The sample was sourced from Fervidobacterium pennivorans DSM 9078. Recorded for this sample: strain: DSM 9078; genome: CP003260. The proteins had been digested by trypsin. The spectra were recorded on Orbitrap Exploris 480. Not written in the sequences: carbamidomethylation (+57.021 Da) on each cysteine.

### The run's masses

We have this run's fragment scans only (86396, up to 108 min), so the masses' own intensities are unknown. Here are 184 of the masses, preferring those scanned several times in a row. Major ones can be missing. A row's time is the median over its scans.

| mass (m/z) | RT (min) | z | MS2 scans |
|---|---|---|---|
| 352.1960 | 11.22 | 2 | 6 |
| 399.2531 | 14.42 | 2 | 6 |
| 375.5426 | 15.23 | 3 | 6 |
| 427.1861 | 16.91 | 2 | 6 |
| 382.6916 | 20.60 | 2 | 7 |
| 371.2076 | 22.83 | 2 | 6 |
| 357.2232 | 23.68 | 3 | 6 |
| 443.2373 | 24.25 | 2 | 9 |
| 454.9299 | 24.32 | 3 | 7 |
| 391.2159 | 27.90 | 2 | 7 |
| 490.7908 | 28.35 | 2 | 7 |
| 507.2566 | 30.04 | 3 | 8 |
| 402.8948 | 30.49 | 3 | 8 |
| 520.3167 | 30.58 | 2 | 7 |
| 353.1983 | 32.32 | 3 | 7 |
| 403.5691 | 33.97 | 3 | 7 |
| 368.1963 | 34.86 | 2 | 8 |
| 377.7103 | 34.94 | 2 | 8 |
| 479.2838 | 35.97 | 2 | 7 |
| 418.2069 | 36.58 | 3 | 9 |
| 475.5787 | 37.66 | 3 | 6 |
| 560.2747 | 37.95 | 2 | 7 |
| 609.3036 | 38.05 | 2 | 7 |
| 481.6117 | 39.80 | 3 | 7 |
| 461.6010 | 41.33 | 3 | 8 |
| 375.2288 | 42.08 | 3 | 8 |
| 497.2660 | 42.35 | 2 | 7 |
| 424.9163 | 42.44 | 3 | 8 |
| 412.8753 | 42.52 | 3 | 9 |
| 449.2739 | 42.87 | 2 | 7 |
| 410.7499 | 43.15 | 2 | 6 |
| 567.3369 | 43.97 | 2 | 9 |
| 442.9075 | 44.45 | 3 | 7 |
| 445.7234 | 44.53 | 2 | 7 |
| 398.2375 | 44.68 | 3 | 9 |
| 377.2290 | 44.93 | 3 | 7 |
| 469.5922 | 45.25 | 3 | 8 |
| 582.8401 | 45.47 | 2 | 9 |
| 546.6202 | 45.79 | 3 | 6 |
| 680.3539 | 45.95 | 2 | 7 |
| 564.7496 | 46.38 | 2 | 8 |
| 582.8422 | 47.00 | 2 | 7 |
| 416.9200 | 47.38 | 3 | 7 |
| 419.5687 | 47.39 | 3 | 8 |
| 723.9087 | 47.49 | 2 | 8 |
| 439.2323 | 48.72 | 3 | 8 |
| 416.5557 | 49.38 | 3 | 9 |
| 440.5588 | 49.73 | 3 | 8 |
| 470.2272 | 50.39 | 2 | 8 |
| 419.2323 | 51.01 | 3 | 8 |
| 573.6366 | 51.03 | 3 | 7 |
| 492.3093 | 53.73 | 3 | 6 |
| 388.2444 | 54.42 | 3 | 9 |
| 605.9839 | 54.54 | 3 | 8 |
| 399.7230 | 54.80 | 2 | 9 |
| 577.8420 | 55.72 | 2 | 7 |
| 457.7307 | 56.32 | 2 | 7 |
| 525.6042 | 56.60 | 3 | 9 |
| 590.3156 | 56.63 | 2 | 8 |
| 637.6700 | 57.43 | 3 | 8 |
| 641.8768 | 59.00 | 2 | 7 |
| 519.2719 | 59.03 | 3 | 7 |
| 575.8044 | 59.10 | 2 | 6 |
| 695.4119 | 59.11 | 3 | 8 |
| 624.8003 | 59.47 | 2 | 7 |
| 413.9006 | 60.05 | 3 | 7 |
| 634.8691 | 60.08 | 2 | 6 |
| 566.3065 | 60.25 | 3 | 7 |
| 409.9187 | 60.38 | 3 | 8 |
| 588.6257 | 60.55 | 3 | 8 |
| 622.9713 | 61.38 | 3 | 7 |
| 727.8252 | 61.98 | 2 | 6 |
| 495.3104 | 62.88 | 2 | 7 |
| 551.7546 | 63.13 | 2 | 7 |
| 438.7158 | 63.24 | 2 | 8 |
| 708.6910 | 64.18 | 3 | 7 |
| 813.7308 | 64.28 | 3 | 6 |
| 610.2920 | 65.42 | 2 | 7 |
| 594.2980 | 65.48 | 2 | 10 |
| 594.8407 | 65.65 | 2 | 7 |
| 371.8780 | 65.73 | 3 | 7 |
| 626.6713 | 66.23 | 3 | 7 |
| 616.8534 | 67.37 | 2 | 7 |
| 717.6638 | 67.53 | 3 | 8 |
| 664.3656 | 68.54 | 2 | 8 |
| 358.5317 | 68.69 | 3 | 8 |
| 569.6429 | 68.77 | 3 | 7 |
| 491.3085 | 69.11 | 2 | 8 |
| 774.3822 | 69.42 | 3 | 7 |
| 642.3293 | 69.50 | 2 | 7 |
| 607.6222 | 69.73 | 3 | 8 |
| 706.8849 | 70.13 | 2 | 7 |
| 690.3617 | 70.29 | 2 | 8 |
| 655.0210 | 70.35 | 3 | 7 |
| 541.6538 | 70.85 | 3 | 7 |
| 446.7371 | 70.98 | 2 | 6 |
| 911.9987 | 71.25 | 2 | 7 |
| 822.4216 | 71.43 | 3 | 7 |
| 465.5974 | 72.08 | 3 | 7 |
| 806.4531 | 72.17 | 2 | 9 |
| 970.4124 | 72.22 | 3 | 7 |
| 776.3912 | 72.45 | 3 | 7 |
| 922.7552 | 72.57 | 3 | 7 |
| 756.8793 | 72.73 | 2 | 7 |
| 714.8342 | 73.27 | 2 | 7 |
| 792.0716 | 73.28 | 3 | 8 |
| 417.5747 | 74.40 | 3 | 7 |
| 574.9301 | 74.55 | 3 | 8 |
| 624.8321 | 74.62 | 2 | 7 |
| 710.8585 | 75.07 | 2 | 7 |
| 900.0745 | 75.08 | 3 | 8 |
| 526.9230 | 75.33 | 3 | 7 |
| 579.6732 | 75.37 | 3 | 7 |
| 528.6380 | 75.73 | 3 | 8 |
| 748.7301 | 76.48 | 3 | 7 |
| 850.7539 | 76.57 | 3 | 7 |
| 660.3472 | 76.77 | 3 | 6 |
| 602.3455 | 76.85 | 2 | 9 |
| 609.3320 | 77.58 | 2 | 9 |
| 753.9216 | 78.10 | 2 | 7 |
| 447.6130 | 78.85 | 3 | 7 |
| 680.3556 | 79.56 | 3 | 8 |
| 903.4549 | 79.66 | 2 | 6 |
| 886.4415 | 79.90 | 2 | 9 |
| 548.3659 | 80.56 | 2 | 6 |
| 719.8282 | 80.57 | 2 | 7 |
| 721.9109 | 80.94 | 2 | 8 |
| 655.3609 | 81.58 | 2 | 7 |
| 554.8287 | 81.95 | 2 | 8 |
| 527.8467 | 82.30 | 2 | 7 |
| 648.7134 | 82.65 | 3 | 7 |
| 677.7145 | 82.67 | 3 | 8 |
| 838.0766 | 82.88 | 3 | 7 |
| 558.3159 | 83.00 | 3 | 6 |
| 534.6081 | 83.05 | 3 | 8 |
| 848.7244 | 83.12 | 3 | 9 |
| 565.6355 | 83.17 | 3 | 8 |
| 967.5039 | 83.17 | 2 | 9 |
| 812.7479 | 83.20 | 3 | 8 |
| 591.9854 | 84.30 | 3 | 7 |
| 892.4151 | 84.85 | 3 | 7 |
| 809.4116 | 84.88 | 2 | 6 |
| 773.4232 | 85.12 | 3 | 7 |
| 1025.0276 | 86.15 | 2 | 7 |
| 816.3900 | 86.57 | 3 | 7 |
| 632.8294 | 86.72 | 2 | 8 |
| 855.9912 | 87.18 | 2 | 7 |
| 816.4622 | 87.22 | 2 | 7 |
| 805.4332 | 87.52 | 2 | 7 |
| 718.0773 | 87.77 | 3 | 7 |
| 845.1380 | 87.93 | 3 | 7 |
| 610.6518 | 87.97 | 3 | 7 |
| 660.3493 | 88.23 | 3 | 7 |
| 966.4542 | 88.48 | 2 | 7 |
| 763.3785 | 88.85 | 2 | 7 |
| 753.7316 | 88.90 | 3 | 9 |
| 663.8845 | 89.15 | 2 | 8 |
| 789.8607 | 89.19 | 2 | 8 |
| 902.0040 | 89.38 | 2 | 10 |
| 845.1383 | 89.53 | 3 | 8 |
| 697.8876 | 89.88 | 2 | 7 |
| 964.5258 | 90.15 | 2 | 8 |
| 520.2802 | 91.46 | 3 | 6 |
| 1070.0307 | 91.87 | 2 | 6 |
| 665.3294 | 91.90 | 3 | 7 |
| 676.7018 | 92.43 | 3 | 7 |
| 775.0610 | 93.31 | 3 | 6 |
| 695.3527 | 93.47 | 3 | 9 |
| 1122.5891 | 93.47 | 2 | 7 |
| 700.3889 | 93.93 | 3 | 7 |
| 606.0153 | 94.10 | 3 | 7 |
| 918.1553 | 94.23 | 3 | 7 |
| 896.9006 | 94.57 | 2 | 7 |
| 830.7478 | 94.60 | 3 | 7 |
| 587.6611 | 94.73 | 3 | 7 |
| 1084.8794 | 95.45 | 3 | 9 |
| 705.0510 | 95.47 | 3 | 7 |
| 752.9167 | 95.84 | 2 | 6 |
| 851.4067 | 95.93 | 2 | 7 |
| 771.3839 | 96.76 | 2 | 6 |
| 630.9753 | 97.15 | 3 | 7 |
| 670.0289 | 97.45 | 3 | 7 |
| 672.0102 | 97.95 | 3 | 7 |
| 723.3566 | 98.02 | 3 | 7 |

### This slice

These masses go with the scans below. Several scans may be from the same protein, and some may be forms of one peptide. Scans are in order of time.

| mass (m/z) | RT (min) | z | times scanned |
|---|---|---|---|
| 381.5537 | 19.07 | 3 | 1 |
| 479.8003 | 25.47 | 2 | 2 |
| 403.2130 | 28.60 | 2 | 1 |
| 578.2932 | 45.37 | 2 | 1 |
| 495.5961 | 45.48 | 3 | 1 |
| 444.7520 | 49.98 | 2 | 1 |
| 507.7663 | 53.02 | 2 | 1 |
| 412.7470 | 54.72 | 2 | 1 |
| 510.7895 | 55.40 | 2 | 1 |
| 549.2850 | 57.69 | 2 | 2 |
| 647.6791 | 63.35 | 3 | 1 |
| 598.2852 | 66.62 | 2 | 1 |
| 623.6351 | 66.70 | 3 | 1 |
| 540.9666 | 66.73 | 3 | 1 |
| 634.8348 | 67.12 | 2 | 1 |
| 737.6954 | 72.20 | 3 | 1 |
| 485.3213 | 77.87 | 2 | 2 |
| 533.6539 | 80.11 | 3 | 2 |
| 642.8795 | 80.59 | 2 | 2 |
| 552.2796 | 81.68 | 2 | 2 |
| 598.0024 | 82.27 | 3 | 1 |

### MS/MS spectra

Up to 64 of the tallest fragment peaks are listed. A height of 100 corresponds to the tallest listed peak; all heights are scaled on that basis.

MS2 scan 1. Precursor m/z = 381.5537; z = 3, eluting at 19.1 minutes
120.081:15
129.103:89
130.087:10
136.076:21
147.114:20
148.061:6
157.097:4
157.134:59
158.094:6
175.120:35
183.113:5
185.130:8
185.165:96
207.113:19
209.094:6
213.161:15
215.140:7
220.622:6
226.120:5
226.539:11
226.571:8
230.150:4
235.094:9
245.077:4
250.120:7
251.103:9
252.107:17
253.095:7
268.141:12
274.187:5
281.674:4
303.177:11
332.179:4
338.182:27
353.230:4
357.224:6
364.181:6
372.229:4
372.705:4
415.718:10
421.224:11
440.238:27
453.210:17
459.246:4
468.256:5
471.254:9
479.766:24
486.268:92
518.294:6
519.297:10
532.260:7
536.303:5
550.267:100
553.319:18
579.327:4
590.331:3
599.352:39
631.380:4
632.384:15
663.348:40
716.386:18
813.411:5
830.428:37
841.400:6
Peak identities:
m/z 175.120: y1 +R
m/z 303.177: y2 +Q
m/z 440.238: y3 +H
m/z 220.622: y3^2+
m/z 553.319: y4 +L
m/z 716.386: y5 +Y
m/z 830.428: y6 +N
m/z 415.718: y6^2+
m/z 479.766: y7^2+ +K
m/z 536.303: y8^2+ +I
m/z 185.130: b2 +AI
m/z 590.331: b5 +KNY
m/z 158.094: y1-17
m/z 471.254: y7-17^2+
m/z 157.134: a2
m/z 519.297: internal-IKNY
m/z 136.076: imm. Y
Proposed sequence: AIKNYLHQR
How sure: almost certain, 99%

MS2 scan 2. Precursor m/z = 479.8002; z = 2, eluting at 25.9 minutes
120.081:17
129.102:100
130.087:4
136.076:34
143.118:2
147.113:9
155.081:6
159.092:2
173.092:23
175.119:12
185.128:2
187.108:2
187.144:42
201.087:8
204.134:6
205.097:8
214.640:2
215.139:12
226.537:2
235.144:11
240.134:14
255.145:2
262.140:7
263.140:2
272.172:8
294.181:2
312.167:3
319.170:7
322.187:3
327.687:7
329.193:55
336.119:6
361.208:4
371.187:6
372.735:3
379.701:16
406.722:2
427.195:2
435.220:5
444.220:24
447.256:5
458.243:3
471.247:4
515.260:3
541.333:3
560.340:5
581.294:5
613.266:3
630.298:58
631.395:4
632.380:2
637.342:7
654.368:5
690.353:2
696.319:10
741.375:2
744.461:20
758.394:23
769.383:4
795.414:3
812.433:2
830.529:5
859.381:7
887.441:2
Peak identities:
m/z 147.113: y1 +K
m/z 204.134: y2 +G
m/z 447.256: y4 +KD
m/z 560.340: y5 +I
m/z 744.461: y7 +IA
m/z 372.735: y7^2+
m/z 215.139: b2 +TI
m/z 129.102: y1-18
m/z 130.087: y1-17
m/z 187.108: y2-17
m/z 187.144: a2
Proposed sequence: TIIAIKDGK
How sure: almost certain, 98%

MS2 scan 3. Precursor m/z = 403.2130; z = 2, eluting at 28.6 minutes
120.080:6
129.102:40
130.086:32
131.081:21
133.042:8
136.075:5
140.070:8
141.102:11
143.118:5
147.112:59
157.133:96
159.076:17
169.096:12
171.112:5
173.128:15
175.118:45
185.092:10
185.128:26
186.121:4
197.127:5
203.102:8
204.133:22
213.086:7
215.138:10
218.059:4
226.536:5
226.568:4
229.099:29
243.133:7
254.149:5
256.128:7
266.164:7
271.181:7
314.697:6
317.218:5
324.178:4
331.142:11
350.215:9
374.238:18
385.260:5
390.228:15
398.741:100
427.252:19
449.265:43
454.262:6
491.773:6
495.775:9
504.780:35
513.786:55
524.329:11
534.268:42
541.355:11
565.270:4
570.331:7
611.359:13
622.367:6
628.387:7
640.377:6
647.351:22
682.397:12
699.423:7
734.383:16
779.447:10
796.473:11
Peak identities:
m/z 175.118: y1 +R
m/z 385.260: y3 +PI
m/z 647.351: y5 +DF
m/z 324.178: y5^2+
m/z 734.383: y6 +S
m/z 159.076: b2 +AS
m/z 131.081: a2
m/z 120.080: imm. F
Proposed sequence: ASDFPIR
How sure: highly likely, 90%

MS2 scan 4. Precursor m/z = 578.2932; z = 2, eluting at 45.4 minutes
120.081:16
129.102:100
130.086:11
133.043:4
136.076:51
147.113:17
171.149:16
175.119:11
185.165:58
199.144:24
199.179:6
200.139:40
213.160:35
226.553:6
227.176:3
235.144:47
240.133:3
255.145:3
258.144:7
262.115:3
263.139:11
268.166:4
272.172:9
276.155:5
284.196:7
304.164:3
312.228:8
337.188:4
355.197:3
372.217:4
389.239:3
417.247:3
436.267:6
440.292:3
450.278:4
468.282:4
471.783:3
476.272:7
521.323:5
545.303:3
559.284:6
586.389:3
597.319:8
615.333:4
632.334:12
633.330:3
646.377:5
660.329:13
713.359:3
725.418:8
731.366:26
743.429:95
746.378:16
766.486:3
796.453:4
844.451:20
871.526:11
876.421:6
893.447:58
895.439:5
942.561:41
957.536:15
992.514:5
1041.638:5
Peak identities:
m/z 175.119: y1 +R
m/z 304.164: y2 +E
m/z 417.247: y3 +I
m/z 545.303: y4 +Q
m/z 632.334: y5 +S
m/z 746.378: y6 +N
m/z 893.447: y7 +F
m/z 992.514: y8 +V
m/z 263.139: b2 +YV
m/z 876.421: y7-17
m/z 235.144: a2
m/z 120.081: imm. F
m/z 136.076: imm. Y
Proposed sequence: YVFNSQIER
How sure: almost certain, 99%
Likely interfering peptide: VVILATGTEPR [z=2] - b2 199.144, y2 272.172, b3 312.228, y5 559.284, y6 660.329, y7 731.366, y8 844.451, y9 957.536

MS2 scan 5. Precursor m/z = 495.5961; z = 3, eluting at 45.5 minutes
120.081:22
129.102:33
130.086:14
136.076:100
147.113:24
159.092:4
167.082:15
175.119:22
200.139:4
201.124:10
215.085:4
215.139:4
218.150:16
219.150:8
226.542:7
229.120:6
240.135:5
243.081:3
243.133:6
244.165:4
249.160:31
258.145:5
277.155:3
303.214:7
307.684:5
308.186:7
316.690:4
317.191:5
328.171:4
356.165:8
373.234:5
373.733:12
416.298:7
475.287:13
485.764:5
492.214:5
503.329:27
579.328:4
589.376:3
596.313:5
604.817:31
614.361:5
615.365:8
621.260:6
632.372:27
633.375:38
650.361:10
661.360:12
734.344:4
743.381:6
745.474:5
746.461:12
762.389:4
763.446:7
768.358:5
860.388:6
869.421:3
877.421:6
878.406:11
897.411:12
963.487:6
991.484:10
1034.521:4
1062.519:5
Peak identities:
m/z 147.113: y1 +K
m/z 218.150: y2 +A
m/z 475.287: y5 +GSL
m/z 604.817: y11^2+
m/z 661.360: y12^2+ +I
m/z 277.155: b2 +YI
m/z 596.313: b4 +YR
m/z 897.411: b7 +GDE
m/z 129.102: y1-18
m/z 130.086: y1-17
m/z 200.139: y2-18
m/z 201.124: y2-17
m/z 249.160: a2
m/z 869.421: a7
m/z 240.135: internal-IGS-18
m/z 258.145: internal-IGS
m/z 136.076: imm. Y
Proposed sequence: YIYRGDEIGSLAK
How sure: almost certain, 99%

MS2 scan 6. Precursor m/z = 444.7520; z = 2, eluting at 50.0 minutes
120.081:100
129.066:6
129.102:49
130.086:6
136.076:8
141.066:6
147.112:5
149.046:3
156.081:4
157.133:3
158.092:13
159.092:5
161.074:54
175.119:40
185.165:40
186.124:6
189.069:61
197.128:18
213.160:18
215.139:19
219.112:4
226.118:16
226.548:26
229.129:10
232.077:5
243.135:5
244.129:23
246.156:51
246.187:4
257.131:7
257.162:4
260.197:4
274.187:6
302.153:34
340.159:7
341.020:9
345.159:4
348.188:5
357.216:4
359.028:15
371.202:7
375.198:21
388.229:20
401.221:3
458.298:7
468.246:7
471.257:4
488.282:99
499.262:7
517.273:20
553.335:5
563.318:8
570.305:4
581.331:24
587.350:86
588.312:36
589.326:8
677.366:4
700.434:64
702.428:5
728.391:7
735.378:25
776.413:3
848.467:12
Peak identities:
m/z 175.119: y1 +R
m/z 246.156: y2 +A
m/z 375.198: y3 +E
m/z 488.282: y4 +I
m/z 587.350: y5 +V
m/z 700.434: y6 +L
m/z 189.069: b2 +GM
m/z 302.153: b3 +L
m/z 401.221: b4 +V
m/z 158.092: y1-17
m/z 229.129: y2-17
m/z 471.257: y4-17
m/z 161.074: a2
m/z 185.165: internal-LV-28
m/z 213.160: internal-LV
Proposed sequence: GMLVIEAR
How sure: almost certain, 99%
Likely interfering peptide: EIDKIFAENVR [z=3] - b2 243.135, y2 274.187, y3 388.229, y4 517.273, y5 588.312, y6 735.378, y7 848.467

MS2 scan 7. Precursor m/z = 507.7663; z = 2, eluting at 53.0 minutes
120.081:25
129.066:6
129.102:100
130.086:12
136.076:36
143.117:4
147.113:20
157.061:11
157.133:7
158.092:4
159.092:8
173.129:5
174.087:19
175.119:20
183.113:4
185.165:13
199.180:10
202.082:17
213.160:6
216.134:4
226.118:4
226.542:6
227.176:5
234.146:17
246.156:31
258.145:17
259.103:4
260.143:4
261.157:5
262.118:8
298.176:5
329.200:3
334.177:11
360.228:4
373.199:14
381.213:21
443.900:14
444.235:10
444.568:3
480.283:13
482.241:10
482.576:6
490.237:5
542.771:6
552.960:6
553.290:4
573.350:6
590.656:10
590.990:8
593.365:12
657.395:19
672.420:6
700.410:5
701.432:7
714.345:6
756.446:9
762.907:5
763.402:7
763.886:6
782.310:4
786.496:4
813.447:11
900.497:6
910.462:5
Peak identities:
m/z 147.113: y1 +K
m/z 234.146: y2 +S
m/z 381.213: y3 +F
m/z 480.283: y4 +V
m/z 593.365: y5 +L
m/z 813.447: y7 +GY
m/z 202.082: b2 +NS
m/z 259.103: b3 +G
m/z 129.102: y1-18
m/z 130.086: y1-17
m/z 216.134: y2-18
m/z 174.087: a2
m/z 334.177: internal-GYL
m/z 360.228: internal-LVF
m/z 120.081: imm. F
m/z 136.076: imm. Y
Proposed sequence: NSGYLVFSK
How sure: almost certain, 99%

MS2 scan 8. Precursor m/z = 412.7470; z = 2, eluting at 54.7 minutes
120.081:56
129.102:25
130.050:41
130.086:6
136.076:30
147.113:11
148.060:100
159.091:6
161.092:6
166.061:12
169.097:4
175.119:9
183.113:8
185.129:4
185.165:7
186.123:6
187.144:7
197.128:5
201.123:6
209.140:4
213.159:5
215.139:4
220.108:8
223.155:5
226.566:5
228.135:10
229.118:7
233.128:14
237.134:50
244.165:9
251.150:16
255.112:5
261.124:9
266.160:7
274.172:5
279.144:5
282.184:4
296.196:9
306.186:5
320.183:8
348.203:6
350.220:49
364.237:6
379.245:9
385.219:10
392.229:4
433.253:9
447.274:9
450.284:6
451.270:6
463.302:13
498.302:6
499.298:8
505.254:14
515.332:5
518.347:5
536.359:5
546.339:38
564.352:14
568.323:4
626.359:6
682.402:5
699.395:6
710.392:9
Peak identities:
m/z 148.060: y1 +E
m/z 237.134: b2 +VH
m/z 350.220: b3 +L
m/z 463.302: b4 +I
m/z 564.352: b5 +T
m/z 130.050: y1-18
m/z 546.339: b5-18
m/z 209.140: a2
m/z 536.359: a5
m/z 364.237: internal-HLI
Proposed sequence: VHLITIE
How sure: highly likely, 95%

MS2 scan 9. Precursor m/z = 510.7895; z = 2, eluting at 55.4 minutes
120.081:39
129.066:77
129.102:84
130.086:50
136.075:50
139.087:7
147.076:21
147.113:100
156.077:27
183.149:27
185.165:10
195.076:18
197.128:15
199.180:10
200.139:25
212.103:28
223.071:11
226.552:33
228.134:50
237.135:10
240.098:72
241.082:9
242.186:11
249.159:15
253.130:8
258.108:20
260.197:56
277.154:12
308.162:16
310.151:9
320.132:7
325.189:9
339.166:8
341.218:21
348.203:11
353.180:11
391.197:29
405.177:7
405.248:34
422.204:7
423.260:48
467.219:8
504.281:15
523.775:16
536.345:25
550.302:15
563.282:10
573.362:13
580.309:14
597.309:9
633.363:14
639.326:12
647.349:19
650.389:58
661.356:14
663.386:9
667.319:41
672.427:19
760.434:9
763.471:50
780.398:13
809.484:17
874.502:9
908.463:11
Peak identities:
m/z 147.113: y1 +K
m/z 260.197: y2 +L
m/z 423.260: y3 +Y
m/z 536.345: y4 +L
m/z 650.389: y5 +N
m/z 763.471: y6 +I
m/z 258.108: b2 +EQ
m/z 129.102: y1-18
m/z 130.086: y1-17
m/z 242.186: y2-18
m/z 405.248: y3-18
m/z 633.363: y5-17
m/z 874.502: y7-17
m/z 240.098: b2-18
m/z 241.082: b2-17
m/z 353.180: b3-18
m/z 580.309: b5-18
m/z 341.218: internal-INL
m/z 391.197: internal-NLY
m/z 504.281: internal-INLY
m/z 136.075: imm. Y
Proposed sequence: EQINLYLK
How sure: almost certain, 99%

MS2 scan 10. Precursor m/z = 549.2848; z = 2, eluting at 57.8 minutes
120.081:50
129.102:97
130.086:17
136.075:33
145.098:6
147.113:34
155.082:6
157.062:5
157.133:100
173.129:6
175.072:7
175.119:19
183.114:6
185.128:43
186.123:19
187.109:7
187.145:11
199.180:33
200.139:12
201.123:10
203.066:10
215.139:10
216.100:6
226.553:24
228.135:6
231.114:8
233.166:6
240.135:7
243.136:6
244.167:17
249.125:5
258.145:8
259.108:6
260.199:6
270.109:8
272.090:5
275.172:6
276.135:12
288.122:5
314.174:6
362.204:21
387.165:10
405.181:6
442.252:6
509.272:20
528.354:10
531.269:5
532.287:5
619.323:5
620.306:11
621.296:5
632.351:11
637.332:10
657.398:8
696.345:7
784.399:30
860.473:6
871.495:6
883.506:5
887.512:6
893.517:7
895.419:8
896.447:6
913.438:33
Peak identities:
m/z 147.113: y1 +K
m/z 275.172: y2 +Q
m/z 362.204: y3 +S
m/z 509.272: y4 +F
m/z 637.332: y5 +Q
m/z 784.399: y6 +F
m/z 913.438: y7 +E
m/z 185.128: b2 +AL
m/z 314.174: b3 +E
m/z 129.102: y1-18
m/z 130.086: y1-17
m/z 258.145: y2-17
m/z 619.323: y5-18
m/z 620.306: y5-17
m/z 157.133: a2
m/z 215.139: internal-LE-28
m/z 216.100: internal-SQ
m/z 243.136: internal-LE
m/z 276.135: internal-FQ
m/z 120.081: imm. F
Proposed sequence: ALEFQFSQK
How sure: almost certain, 99%

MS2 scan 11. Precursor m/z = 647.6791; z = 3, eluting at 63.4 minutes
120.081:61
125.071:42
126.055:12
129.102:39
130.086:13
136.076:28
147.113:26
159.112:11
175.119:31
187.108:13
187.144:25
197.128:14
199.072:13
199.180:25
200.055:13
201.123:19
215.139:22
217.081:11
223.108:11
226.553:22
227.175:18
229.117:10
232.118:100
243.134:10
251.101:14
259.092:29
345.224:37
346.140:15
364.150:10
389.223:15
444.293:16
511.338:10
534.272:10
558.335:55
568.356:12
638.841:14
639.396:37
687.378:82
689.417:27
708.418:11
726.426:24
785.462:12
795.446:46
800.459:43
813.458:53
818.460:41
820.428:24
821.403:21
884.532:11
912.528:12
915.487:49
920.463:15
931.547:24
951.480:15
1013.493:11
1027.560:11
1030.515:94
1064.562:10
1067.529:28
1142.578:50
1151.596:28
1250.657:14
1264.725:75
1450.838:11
Peak identities: none made
Proposed sequence: not identified

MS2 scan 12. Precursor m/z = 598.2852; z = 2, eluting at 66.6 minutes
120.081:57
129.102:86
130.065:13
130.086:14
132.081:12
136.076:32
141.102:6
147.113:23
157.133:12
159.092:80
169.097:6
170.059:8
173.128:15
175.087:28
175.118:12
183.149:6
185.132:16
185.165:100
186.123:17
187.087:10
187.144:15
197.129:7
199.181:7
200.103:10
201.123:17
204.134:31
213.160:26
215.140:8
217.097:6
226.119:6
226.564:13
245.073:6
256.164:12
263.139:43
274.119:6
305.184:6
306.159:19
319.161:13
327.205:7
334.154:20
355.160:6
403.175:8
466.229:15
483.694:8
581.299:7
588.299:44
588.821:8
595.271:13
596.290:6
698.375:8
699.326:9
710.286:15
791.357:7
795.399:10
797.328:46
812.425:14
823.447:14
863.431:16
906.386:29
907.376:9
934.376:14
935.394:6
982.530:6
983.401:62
Peak identities:
m/z 147.113: y1 +K
m/z 204.134: y2 +G
m/z 319.161: y3 +D
m/z 466.229: y4 +F
m/z 595.271: y5 +E
m/z 797.328: y7 +SD
m/z 983.401: y8 +W
m/z 213.160: b2 +LV
m/z 129.102: y1-18
m/z 130.086: y1-17
m/z 186.123: y2-18
m/z 483.694: y8-17^2+
m/z 185.165: a2
m/z 274.119: internal-WS
m/z 120.081: imm. F
m/z 159.092: imm. W
Proposed sequence: LVWSDEFDGK
How sure: almost certain, 99%

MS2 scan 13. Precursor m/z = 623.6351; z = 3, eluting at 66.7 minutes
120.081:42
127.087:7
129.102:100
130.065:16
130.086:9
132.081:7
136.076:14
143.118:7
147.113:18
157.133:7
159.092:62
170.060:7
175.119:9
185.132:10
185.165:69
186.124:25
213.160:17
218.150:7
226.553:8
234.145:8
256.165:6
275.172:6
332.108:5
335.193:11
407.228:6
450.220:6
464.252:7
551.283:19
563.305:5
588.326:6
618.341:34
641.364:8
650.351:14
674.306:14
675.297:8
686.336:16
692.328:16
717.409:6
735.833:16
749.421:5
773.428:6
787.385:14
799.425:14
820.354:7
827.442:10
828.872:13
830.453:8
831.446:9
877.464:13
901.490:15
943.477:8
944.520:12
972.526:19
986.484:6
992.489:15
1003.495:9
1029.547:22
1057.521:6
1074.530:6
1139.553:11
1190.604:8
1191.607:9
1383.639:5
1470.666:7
Relative to scan 12, this peptide measures about 673.33 Da heavier. Shared peaks include scan 12's b2 and y1. Moved by the same mass: scan 12's y2 to 877.464 (y8 here), y3 to 992.489 (y9 here), y4 to 1139.553 (y10 here), y7 to 1470.666 (y13 here).
Peak identities:
m/z 147.113: y1 +K
m/z 234.145: y2 +S
m/z 335.193: y3 +T
m/z 450.220: y4 +D
m/z 563.305: y5 +L
m/z 877.464: y8 +GKE
m/z 992.489: y9 +D
m/z 1139.553: y10 +F
m/z 1383.639: y12 +DE
m/z 1470.666: y13 +S
m/z 735.833: y13^2+
m/z 828.872: y14^2+ +W
m/z 213.160: b2 +LV
m/z 129.102: y1-18
m/z 130.086: y1-17
m/z 820.354: y14-17^2+
m/z 185.165: a2
m/z 332.108: internal-SDE
m/z 120.081: imm. F
Proposed sequence: LVWSDEFDGKELDTSK
How sure: almost certain, 99%

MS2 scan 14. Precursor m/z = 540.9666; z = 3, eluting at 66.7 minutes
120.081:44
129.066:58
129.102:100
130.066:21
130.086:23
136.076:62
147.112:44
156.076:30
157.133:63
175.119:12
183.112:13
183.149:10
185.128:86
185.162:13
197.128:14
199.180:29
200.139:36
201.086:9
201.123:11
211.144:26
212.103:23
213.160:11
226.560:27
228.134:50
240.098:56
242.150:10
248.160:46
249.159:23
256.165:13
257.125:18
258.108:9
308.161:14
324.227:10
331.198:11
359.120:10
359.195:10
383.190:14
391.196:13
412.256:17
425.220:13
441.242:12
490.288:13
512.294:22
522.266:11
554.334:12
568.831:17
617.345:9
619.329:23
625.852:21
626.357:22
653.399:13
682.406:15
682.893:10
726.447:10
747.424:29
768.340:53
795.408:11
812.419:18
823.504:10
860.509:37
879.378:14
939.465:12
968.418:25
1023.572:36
Against scan 9, this peptide measures about 600.31 Da heavier. Shared peaks include that scan's b2 and y1. Shifted by that mass: that scan's y2 to 860.509 (y7 here), y3 to 1023.572 (y8 here).
Peak identities:
m/z 147.112: y1 +K
m/z 248.160: y2 +T
m/z 490.288: y4 +LE
m/z 619.329: y5 +E
m/z 747.424: y6 +K
m/z 860.509: y7 +L
m/z 1023.572: y8 +Y
m/z 512.294: y8^2+
m/z 568.831: y9^2+ +L
m/z 625.852: y10^2+ +N
m/z 258.108: b2 +EQ
m/z 129.102: y1-18
m/z 130.086: y1-17
m/z 359.195: y3-18
m/z 617.345: y10-17^2+
m/z 240.098: b2-18
m/z 391.196: internal-NLY
m/z 136.076: imm. Y
m/z 626.357: y10^2+ isotope
Proposed sequence: EQINLYLKELETK
How sure: almost certain, 99%

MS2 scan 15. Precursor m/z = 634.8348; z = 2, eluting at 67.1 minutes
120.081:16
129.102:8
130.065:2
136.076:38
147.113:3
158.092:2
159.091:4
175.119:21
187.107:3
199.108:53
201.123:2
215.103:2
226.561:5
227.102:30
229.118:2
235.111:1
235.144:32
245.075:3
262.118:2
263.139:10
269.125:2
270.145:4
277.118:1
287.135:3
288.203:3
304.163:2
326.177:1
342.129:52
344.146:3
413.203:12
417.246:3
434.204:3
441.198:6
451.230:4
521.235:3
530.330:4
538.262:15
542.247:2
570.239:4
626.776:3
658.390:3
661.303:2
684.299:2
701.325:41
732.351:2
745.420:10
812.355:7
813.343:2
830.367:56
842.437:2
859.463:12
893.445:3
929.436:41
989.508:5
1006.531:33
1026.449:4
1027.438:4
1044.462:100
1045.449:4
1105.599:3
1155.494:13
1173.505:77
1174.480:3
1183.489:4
Relative to scan 4, the neutral mass is about 113.08 Da heavier. Recurring here: scan 4's b2. Shifted by that mass: scan 4's y1 to 288.203 (y2 here), y2 to 417.246 (y3 here), y3 to 530.330 (y4 here), y4 to 658.390 (y5 here), y5 to 745.420 (y6 here).
Peak identities:
m/z 288.203: y2 +RL
m/z 417.246: y3 +E
m/z 530.330: y4 +I
m/z 658.390: y5 +Q
m/z 745.420: y6 +S
m/z 859.463: y7 +N
m/z 1006.531: y8 +F
m/z 1105.599: y9 +V
m/z 263.139: b2 +YV
m/z 842.437: y7-17
m/z 989.508: y8-17
m/z 235.144: a2
m/z 120.081: imm. F
m/z 136.076: imm. Y
Proposed sequence: YVFNSQIERL
How sure: almost certain, 99%

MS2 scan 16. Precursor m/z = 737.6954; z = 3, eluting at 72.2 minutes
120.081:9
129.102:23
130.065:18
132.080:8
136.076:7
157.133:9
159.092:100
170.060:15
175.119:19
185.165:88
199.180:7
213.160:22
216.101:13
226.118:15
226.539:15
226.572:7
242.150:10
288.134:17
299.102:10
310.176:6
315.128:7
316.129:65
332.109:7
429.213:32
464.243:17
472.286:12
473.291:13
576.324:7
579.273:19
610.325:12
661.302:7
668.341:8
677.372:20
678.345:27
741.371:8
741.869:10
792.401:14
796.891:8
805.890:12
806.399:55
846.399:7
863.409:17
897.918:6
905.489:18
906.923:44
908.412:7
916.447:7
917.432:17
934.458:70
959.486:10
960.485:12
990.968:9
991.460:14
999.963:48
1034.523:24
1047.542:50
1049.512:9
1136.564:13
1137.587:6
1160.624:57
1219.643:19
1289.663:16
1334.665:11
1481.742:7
Against scan 13, this peptide measures about 342.18 Da heavier. The peaks in common include that scan's b2. Moved by the same mass: scan 13's y2 to 576.324 (y4 here), y3 to 677.372 (y5 here), y4 to 792.401 (y6 here), y5 to 905.489 (y7 here), y8 to 1219.643 (y10 here).
Peak identities:
m/z 175.119: y1 +R
m/z 576.324: y4 +SKW
m/z 677.372: y5 +T
m/z 792.401: y6 +D
m/z 905.489: y7 +L
m/z 1034.523: y8 +E
m/z 1219.643: y10 +GK
m/z 610.325: y10^2+
m/z 1334.665: y11 +D
m/z 1481.742: y12 +F
m/z 741.371: y12^2+
m/z 805.890: y13^2+ +E
m/z 863.409: y14^2+ +D
m/z 906.923: y15^2+ +S
m/z 999.963: y16^2+ +W
m/z 213.160: b2 +LV
m/z 796.891: y13-18^2+
m/z 897.918: y15-18^2+
m/z 990.968: y16-18^2+
m/z 991.460: y16-17^2+
m/z 917.432: b16-17^2+
m/z 185.165: a2
m/z 332.109: internal-SDE
m/z 120.081: imm. F
m/z 159.092: imm. W
m/z 741.869: y12^2+ isotope
Proposed sequence: LVWSDEFDGKELDTSKWR
How sure: almost certain, 99%
Likely interfering peptide: WELLQQVDTSTR [z=2] - b2 316.129, b3 429.213, y4 464.243, y5 579.273, y6 678.345, y7 806.399, y8 934.458, y9 1047.542, y10 1160.624, y11 1289.663

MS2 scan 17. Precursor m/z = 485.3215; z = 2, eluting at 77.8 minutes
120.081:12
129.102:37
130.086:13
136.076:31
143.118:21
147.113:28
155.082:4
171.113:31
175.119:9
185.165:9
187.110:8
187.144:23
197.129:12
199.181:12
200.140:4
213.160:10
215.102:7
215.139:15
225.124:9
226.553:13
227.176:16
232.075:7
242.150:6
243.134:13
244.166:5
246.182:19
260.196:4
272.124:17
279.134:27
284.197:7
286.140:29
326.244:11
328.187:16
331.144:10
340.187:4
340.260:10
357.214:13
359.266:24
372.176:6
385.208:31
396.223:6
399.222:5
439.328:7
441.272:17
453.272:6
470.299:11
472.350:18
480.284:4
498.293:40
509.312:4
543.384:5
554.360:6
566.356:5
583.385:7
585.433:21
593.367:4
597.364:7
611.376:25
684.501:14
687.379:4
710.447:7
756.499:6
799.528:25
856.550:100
Peak identities:
m/z 147.113: y1 +K
m/z 246.182: y2 +V
m/z 359.266: y3 +L
m/z 472.350: y4 +L
m/z 585.433: y5 +L
m/z 684.501: y6 +V
m/z 799.528: y7 +D
m/z 856.550: y8 +G
m/z 171.113: b2 +IG
m/z 286.140: b3 +D
m/z 385.208: b4 +V
m/z 498.293: b5 +L
m/z 611.376: b6 +L
m/z 129.102: y1-18
m/z 130.086: y1-17
m/z 480.284: b5-18
m/z 593.367: b6-18
m/z 143.118: a2
m/z 357.214: a4
m/z 470.299: a5
m/z 583.385: a6
m/z 185.165: internal-VL-28
m/z 187.110: internal-DV-28
m/z 199.181: internal-LL-28
m/z 213.160: internal-VL
m/z 215.102: internal-DV
m/z 227.176: internal-LL
m/z 272.124: internal-GDV
m/z 326.244: internal-VLL
m/z 328.187: internal-DVL
m/z 340.260: internal-LLL
m/z 439.328: internal-VLLL
m/z 441.272: internal-DVLL
Proposed sequence: IGDVLLLVK
How sure: almost certain, 99%

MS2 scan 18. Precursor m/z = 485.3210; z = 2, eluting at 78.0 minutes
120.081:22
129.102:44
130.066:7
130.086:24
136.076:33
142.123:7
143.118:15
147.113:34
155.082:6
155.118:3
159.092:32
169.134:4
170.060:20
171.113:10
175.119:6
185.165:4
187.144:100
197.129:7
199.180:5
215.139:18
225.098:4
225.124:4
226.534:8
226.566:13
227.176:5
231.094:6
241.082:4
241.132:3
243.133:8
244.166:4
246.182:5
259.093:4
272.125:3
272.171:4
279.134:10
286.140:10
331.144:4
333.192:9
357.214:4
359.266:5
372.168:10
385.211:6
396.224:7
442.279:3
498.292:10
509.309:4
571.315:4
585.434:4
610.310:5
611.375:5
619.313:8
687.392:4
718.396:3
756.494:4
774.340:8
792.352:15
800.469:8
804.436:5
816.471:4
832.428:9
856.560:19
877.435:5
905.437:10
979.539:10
The same precursor as scan 17 and at about the same time. Recurring here: that scan's b3, b4, b5, b6, y1, y2, y3 and y5.
Peak identities:
m/z 147.113: y1 +K
m/z 246.182: y2 +V
m/z 359.266: y3 +L
m/z 585.434: y5 +LL
m/z 171.113: b2 +IG
m/z 286.140: b3 +D
m/z 385.211: b4 +V
m/z 498.292: b5 +L
m/z 611.375: b6 +L
m/z 129.102: y1-18
m/z 130.086: y1-17
m/z 143.118: a2
m/z 357.214: a4
m/z 272.125: internal-GDV
Proposed sequence: IGDVLLLVK
How sure: almost certain, 99%

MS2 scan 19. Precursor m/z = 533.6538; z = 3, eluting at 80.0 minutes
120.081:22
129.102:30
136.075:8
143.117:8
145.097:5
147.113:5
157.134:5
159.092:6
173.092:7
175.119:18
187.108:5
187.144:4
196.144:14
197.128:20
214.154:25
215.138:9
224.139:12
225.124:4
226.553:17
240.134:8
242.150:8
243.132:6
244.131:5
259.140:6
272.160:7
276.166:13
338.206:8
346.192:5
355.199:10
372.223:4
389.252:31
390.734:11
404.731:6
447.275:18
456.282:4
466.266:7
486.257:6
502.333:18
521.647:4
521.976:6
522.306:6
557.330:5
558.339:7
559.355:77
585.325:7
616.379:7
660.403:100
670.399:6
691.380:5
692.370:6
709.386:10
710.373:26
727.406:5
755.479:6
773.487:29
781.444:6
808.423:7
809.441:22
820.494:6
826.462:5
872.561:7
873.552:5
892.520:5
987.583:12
Peak identities:
m/z 175.119: y1 +R
m/z 276.166: y2 +T
m/z 389.252: y3 +L
m/z 502.333: y4 +L
m/z 559.355: y5 +G
m/z 660.403: y6 +T
m/z 773.487: y7 +L
m/z 872.561: y8 +V
m/z 987.583: y9 +D
m/z 558.339: y10^2+ +K
m/z 242.150: b2 +QL
m/z 727.406: b6
m/z 826.462: b7 +V
m/z 259.140: y2-17
m/z 372.223: y3-17
m/z 755.479: y7-18
m/z 670.399: y12-18^2+
m/z 224.139: b2-18
m/z 225.124: b2-17
m/z 338.206: b3-17
m/z 466.266: b4-18
m/z 709.386: b6-18
m/z 710.373: b6-17
m/z 355.199: b6-18^2+
m/z 809.441: b7-17
m/z 404.731: b7-18^2+
m/z 214.154: a2
m/z 187.144: internal-LT-28
m/z 197.128: internal-LT-18
m/z 215.138: internal-LT
m/z 243.132: internal-LE
m/z 244.131: internal-KD
m/z 272.160: internal-LTG
m/z 456.282: internal-KDVL
m/z 486.257: internal-LEKD
Proposed sequence: QLLEKDVLTGLLTR
How sure: almost certain, 99%

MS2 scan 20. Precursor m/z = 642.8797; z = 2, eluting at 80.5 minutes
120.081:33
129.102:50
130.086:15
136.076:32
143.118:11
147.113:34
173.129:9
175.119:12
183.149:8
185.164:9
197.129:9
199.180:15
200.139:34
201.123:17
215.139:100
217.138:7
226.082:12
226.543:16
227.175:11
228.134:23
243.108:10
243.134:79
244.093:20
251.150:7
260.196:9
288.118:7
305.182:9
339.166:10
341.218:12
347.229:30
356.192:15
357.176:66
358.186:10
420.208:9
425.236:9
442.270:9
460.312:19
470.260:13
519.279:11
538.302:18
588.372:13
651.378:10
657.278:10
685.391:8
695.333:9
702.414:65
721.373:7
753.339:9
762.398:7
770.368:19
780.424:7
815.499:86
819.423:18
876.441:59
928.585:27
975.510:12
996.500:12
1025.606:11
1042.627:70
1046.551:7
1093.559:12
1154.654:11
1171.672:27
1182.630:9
Peak identities:
m/z 147.113: y1 +K
m/z 260.196: y2 +L
m/z 347.229: y3 +S
m/z 460.312: y4 +L
m/z 588.372: y5 +Q
m/z 702.414: y6 +N
m/z 815.499: y7 +L
m/z 928.585: y8 +L
m/z 1042.627: y9 +N
m/z 1171.672: y10 +E
m/z 243.134: b2 +IE
m/z 357.176: b3 +N
m/z 470.260: b4 +L
m/z 129.102: y1-18
m/z 130.086: y1-17
m/z 685.391: y6-17
m/z 1025.606: y9-17
m/z 339.166: b3-18
m/z 215.139: a2
m/z 173.129: internal-LS-28
m/z 199.180: internal-LL-28
m/z 200.139: internal-NL-28
m/z 201.123: internal-LS
m/z 226.082: internal-EN-18
m/z 227.175: internal-LL
m/z 228.134: internal-NL
m/z 243.108: internal-NQ
m/z 244.093: internal-EN
m/z 341.218: internal-NLL
m/z 356.192: internal-LNQ
Proposed sequence: IENLLNQLSLK
How sure: almost certain, 99%
Likely interfering peptide: LHPMELLPSEEISLYR [z=3] - y1 175.119, b2 251.150, y4 538.302, y5 651.378, b6 721.373, y6 780.424, y8 996.500, y9 1093.559

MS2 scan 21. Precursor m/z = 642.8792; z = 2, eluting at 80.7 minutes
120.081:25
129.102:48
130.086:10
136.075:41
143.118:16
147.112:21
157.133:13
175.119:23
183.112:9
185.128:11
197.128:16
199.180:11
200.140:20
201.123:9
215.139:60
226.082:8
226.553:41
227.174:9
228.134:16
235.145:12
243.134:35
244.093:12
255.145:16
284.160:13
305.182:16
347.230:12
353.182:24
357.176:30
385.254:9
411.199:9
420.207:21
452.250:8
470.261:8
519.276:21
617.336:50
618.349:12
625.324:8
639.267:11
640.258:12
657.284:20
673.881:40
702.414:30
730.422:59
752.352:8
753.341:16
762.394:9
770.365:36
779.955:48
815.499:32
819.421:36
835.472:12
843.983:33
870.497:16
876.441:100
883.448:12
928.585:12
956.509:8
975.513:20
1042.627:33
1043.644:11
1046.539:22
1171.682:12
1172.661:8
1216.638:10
Same precursor as scan 20 and at about the same time. The peaks in common include that scan's b3, b4, y1, y3, y6, y7, y8 and y9.
Peak identities:
m/z 147.112: y1 +K
m/z 347.230: y3 +SL
m/z 702.414: y6 +NQL
m/z 815.499: y7 +L
m/z 928.585: y8 +L
m/z 1042.627: y9 +N
m/z 243.134: b2 +IE
m/z 357.176: b3 +N
m/z 470.261: b4 +L
m/z 129.102: y1-18
m/z 130.086: y1-17
m/z 452.250: b4-18
m/z 215.139: a2
Proposed sequence: IENLLNQLSLK
How sure: almost certain, 99%

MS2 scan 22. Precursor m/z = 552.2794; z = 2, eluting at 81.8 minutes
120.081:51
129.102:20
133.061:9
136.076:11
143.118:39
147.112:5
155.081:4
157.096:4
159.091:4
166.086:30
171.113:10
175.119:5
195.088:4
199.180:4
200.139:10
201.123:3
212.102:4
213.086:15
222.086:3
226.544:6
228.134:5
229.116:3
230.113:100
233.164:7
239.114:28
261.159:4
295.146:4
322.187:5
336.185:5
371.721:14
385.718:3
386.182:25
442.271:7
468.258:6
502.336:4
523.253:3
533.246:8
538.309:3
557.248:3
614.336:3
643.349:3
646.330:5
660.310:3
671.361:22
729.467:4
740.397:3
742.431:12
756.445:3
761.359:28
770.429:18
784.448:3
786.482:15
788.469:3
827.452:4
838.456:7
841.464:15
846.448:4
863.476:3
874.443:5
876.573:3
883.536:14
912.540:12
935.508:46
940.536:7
Peak identities:
m/z 133.061: y1 +N
m/z 230.113: y2 +P
m/z 239.114: b2 +TH
m/z 386.182: b3 +F
m/z 533.246: b4 +F
m/z 646.330: b5 +L
m/z 761.359: b6 +D
m/z 874.443: b7 +I
m/z 212.102: y2-18
m/z 213.086: y2-17
m/z 846.448: a7
m/z 523.253: internal-FFLD
m/z 120.081: imm. F
Proposed sequence: THFFLDIPN
How sure: almost certain, 99%

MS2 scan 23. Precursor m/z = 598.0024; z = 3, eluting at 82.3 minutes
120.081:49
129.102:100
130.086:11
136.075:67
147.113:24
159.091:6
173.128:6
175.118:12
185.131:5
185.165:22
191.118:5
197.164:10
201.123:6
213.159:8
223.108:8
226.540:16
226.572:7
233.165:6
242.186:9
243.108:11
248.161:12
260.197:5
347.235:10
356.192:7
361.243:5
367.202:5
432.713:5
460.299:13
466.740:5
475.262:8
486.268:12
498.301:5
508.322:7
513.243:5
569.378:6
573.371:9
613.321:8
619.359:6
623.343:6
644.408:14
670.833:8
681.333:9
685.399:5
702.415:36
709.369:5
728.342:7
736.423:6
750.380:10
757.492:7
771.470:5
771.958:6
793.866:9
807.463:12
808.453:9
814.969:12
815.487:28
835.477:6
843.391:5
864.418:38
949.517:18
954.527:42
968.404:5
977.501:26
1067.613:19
Against scan 20, this peptide measures about 507.24 Da heavier. Recurring here: that scan's y1, y2, y6 and y7. Moved by the same mass: scan 20's b2 to 750.380 (b6 here), b3 to 864.418 (b7 here), b4 to 977.501 (b8 here).
Peak identities:
m/z 147.113: y1 +K
m/z 260.197: y2 +L
m/z 702.415: y6
m/z 815.487: y7 +L
m/z 814.969: y14^2+
m/z 750.380: b6
m/z 864.418: b7 +N
m/z 432.713: b7^2+
m/z 977.501: b8 +L
m/z 129.102: y1-18
m/z 130.086: y1-17
m/z 242.186: y2-18
m/z 223.108: a2
m/z 356.192: internal-LNQ
m/z 136.075: imm. Y
Proposed sequence: YSTRIENLLNQLSLK
How sure: almost certain, 99%

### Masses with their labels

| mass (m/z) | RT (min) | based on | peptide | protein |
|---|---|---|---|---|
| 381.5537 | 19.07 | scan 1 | AIKNYLHQR | Diguanylate cyclase (GGDEF) domain-containing protein (H9UA71) |
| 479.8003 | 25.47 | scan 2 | TIIAIKDGK | Periplasmic protein (DUF2233) (H9U9Q2) |
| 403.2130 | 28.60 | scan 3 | ASDFPIR | Diguanylate cyclase (GGDEF) domain-containing protein (H9UA71) |
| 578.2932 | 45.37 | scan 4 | YVFNSQIER | Diguanylate cyclase (GGDEF) domain-containing protein (H9UA71) |
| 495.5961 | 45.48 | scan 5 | YIYRGDEIGSLAK | Diguanylate cyclase (GGDEF) domain-containing protein (H9UA71) |
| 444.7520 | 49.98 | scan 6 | GMLVIEAR | Beta-glucanase/beta-glucan synthetase (H9UAN5) |
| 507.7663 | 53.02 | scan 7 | NSGYLVFSK | Diguanylate cyclase (GGDEF) domain-containing protein (H9UA71) |
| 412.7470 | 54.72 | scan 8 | VHLITIE | Periplasmic protein (DUF2233) (H9U9Q2) |
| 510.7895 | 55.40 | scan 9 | EQINLYLK | Diguanylate cyclase (GGDEF) domain-containing protein (H9UA71) |
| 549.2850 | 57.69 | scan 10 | ALEFQFSQK | Diguanylate cyclase (GGDEF) domain-containing protein (H9UA71) |
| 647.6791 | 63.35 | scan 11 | unknown | - |
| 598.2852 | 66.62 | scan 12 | LVWSDEFDGK | Beta-glucanase/beta-glucan synthetase (H9UAN5) |
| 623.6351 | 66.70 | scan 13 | LVWSDEFDGKELDTSK | Beta-glucanase/beta-glucan synthetase (H9UAN5) |
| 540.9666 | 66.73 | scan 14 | EQINLYLKELETK | Diguanylate cyclase (GGDEF) domain-containing protein (H9UA71) |
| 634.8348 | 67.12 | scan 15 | YVFNSQIERL | Diguanylate cyclase (GGDEF) domain-containing protein (H9UA71) |
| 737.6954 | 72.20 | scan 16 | LVWSDEFDGKELDTSKWR | Beta-glucanase/beta-glucan synthetase (H9UAN5) |
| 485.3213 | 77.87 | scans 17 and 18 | IGDVLLLVK | Periplasmic protein (DUF2233) (H9U9Q2) |
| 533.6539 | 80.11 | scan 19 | QLLEKDVLTGLLTR | Diguanylate cyclase (GGDEF) domain-containing protein (H9UA71) |
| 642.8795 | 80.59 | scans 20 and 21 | IENLLNQLSLK | Diguanylate cyclase (GGDEF) domain-containing protein (H9UA71) |
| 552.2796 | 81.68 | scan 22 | THFFLDIPN | Diguanylate cyclase (GGDEF) domain-containing protein (H9UA71) |
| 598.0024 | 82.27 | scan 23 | YSTRIENLLNQLSLK | Diguanylate cyclase (GGDEF) domain-containing protein (H9UA71) |

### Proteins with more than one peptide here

- Scans 1, 3, 4, 5, 7, 9, 10, 14, 15, 19, 20, 21, 22 and 23: 13 peptides of Diguanylate cyclase (GGDEF) domain-containing protein (Ferpe_0273, H9UA71). These scans cover residues 50-58, 120-134, 140-148, 225-233, 293-327, 340-363 and 413-419 of its 500 residues.
- Scans 2, 8, 17 and 18: 3 peptides of Periplasmic protein (DUF2233) (Ferpe_0083, H9U9Q2). These scans cover residues 321-329 and 453-468 of its 525 residues.
- Scans 6, 12, 13 and 16: 4 peptides of Beta-glucanase/beta-glucan synthetase (Ferpe_0438, H9UAN5). These scans cover residues 46-63 and 91-98 of its 291 residues.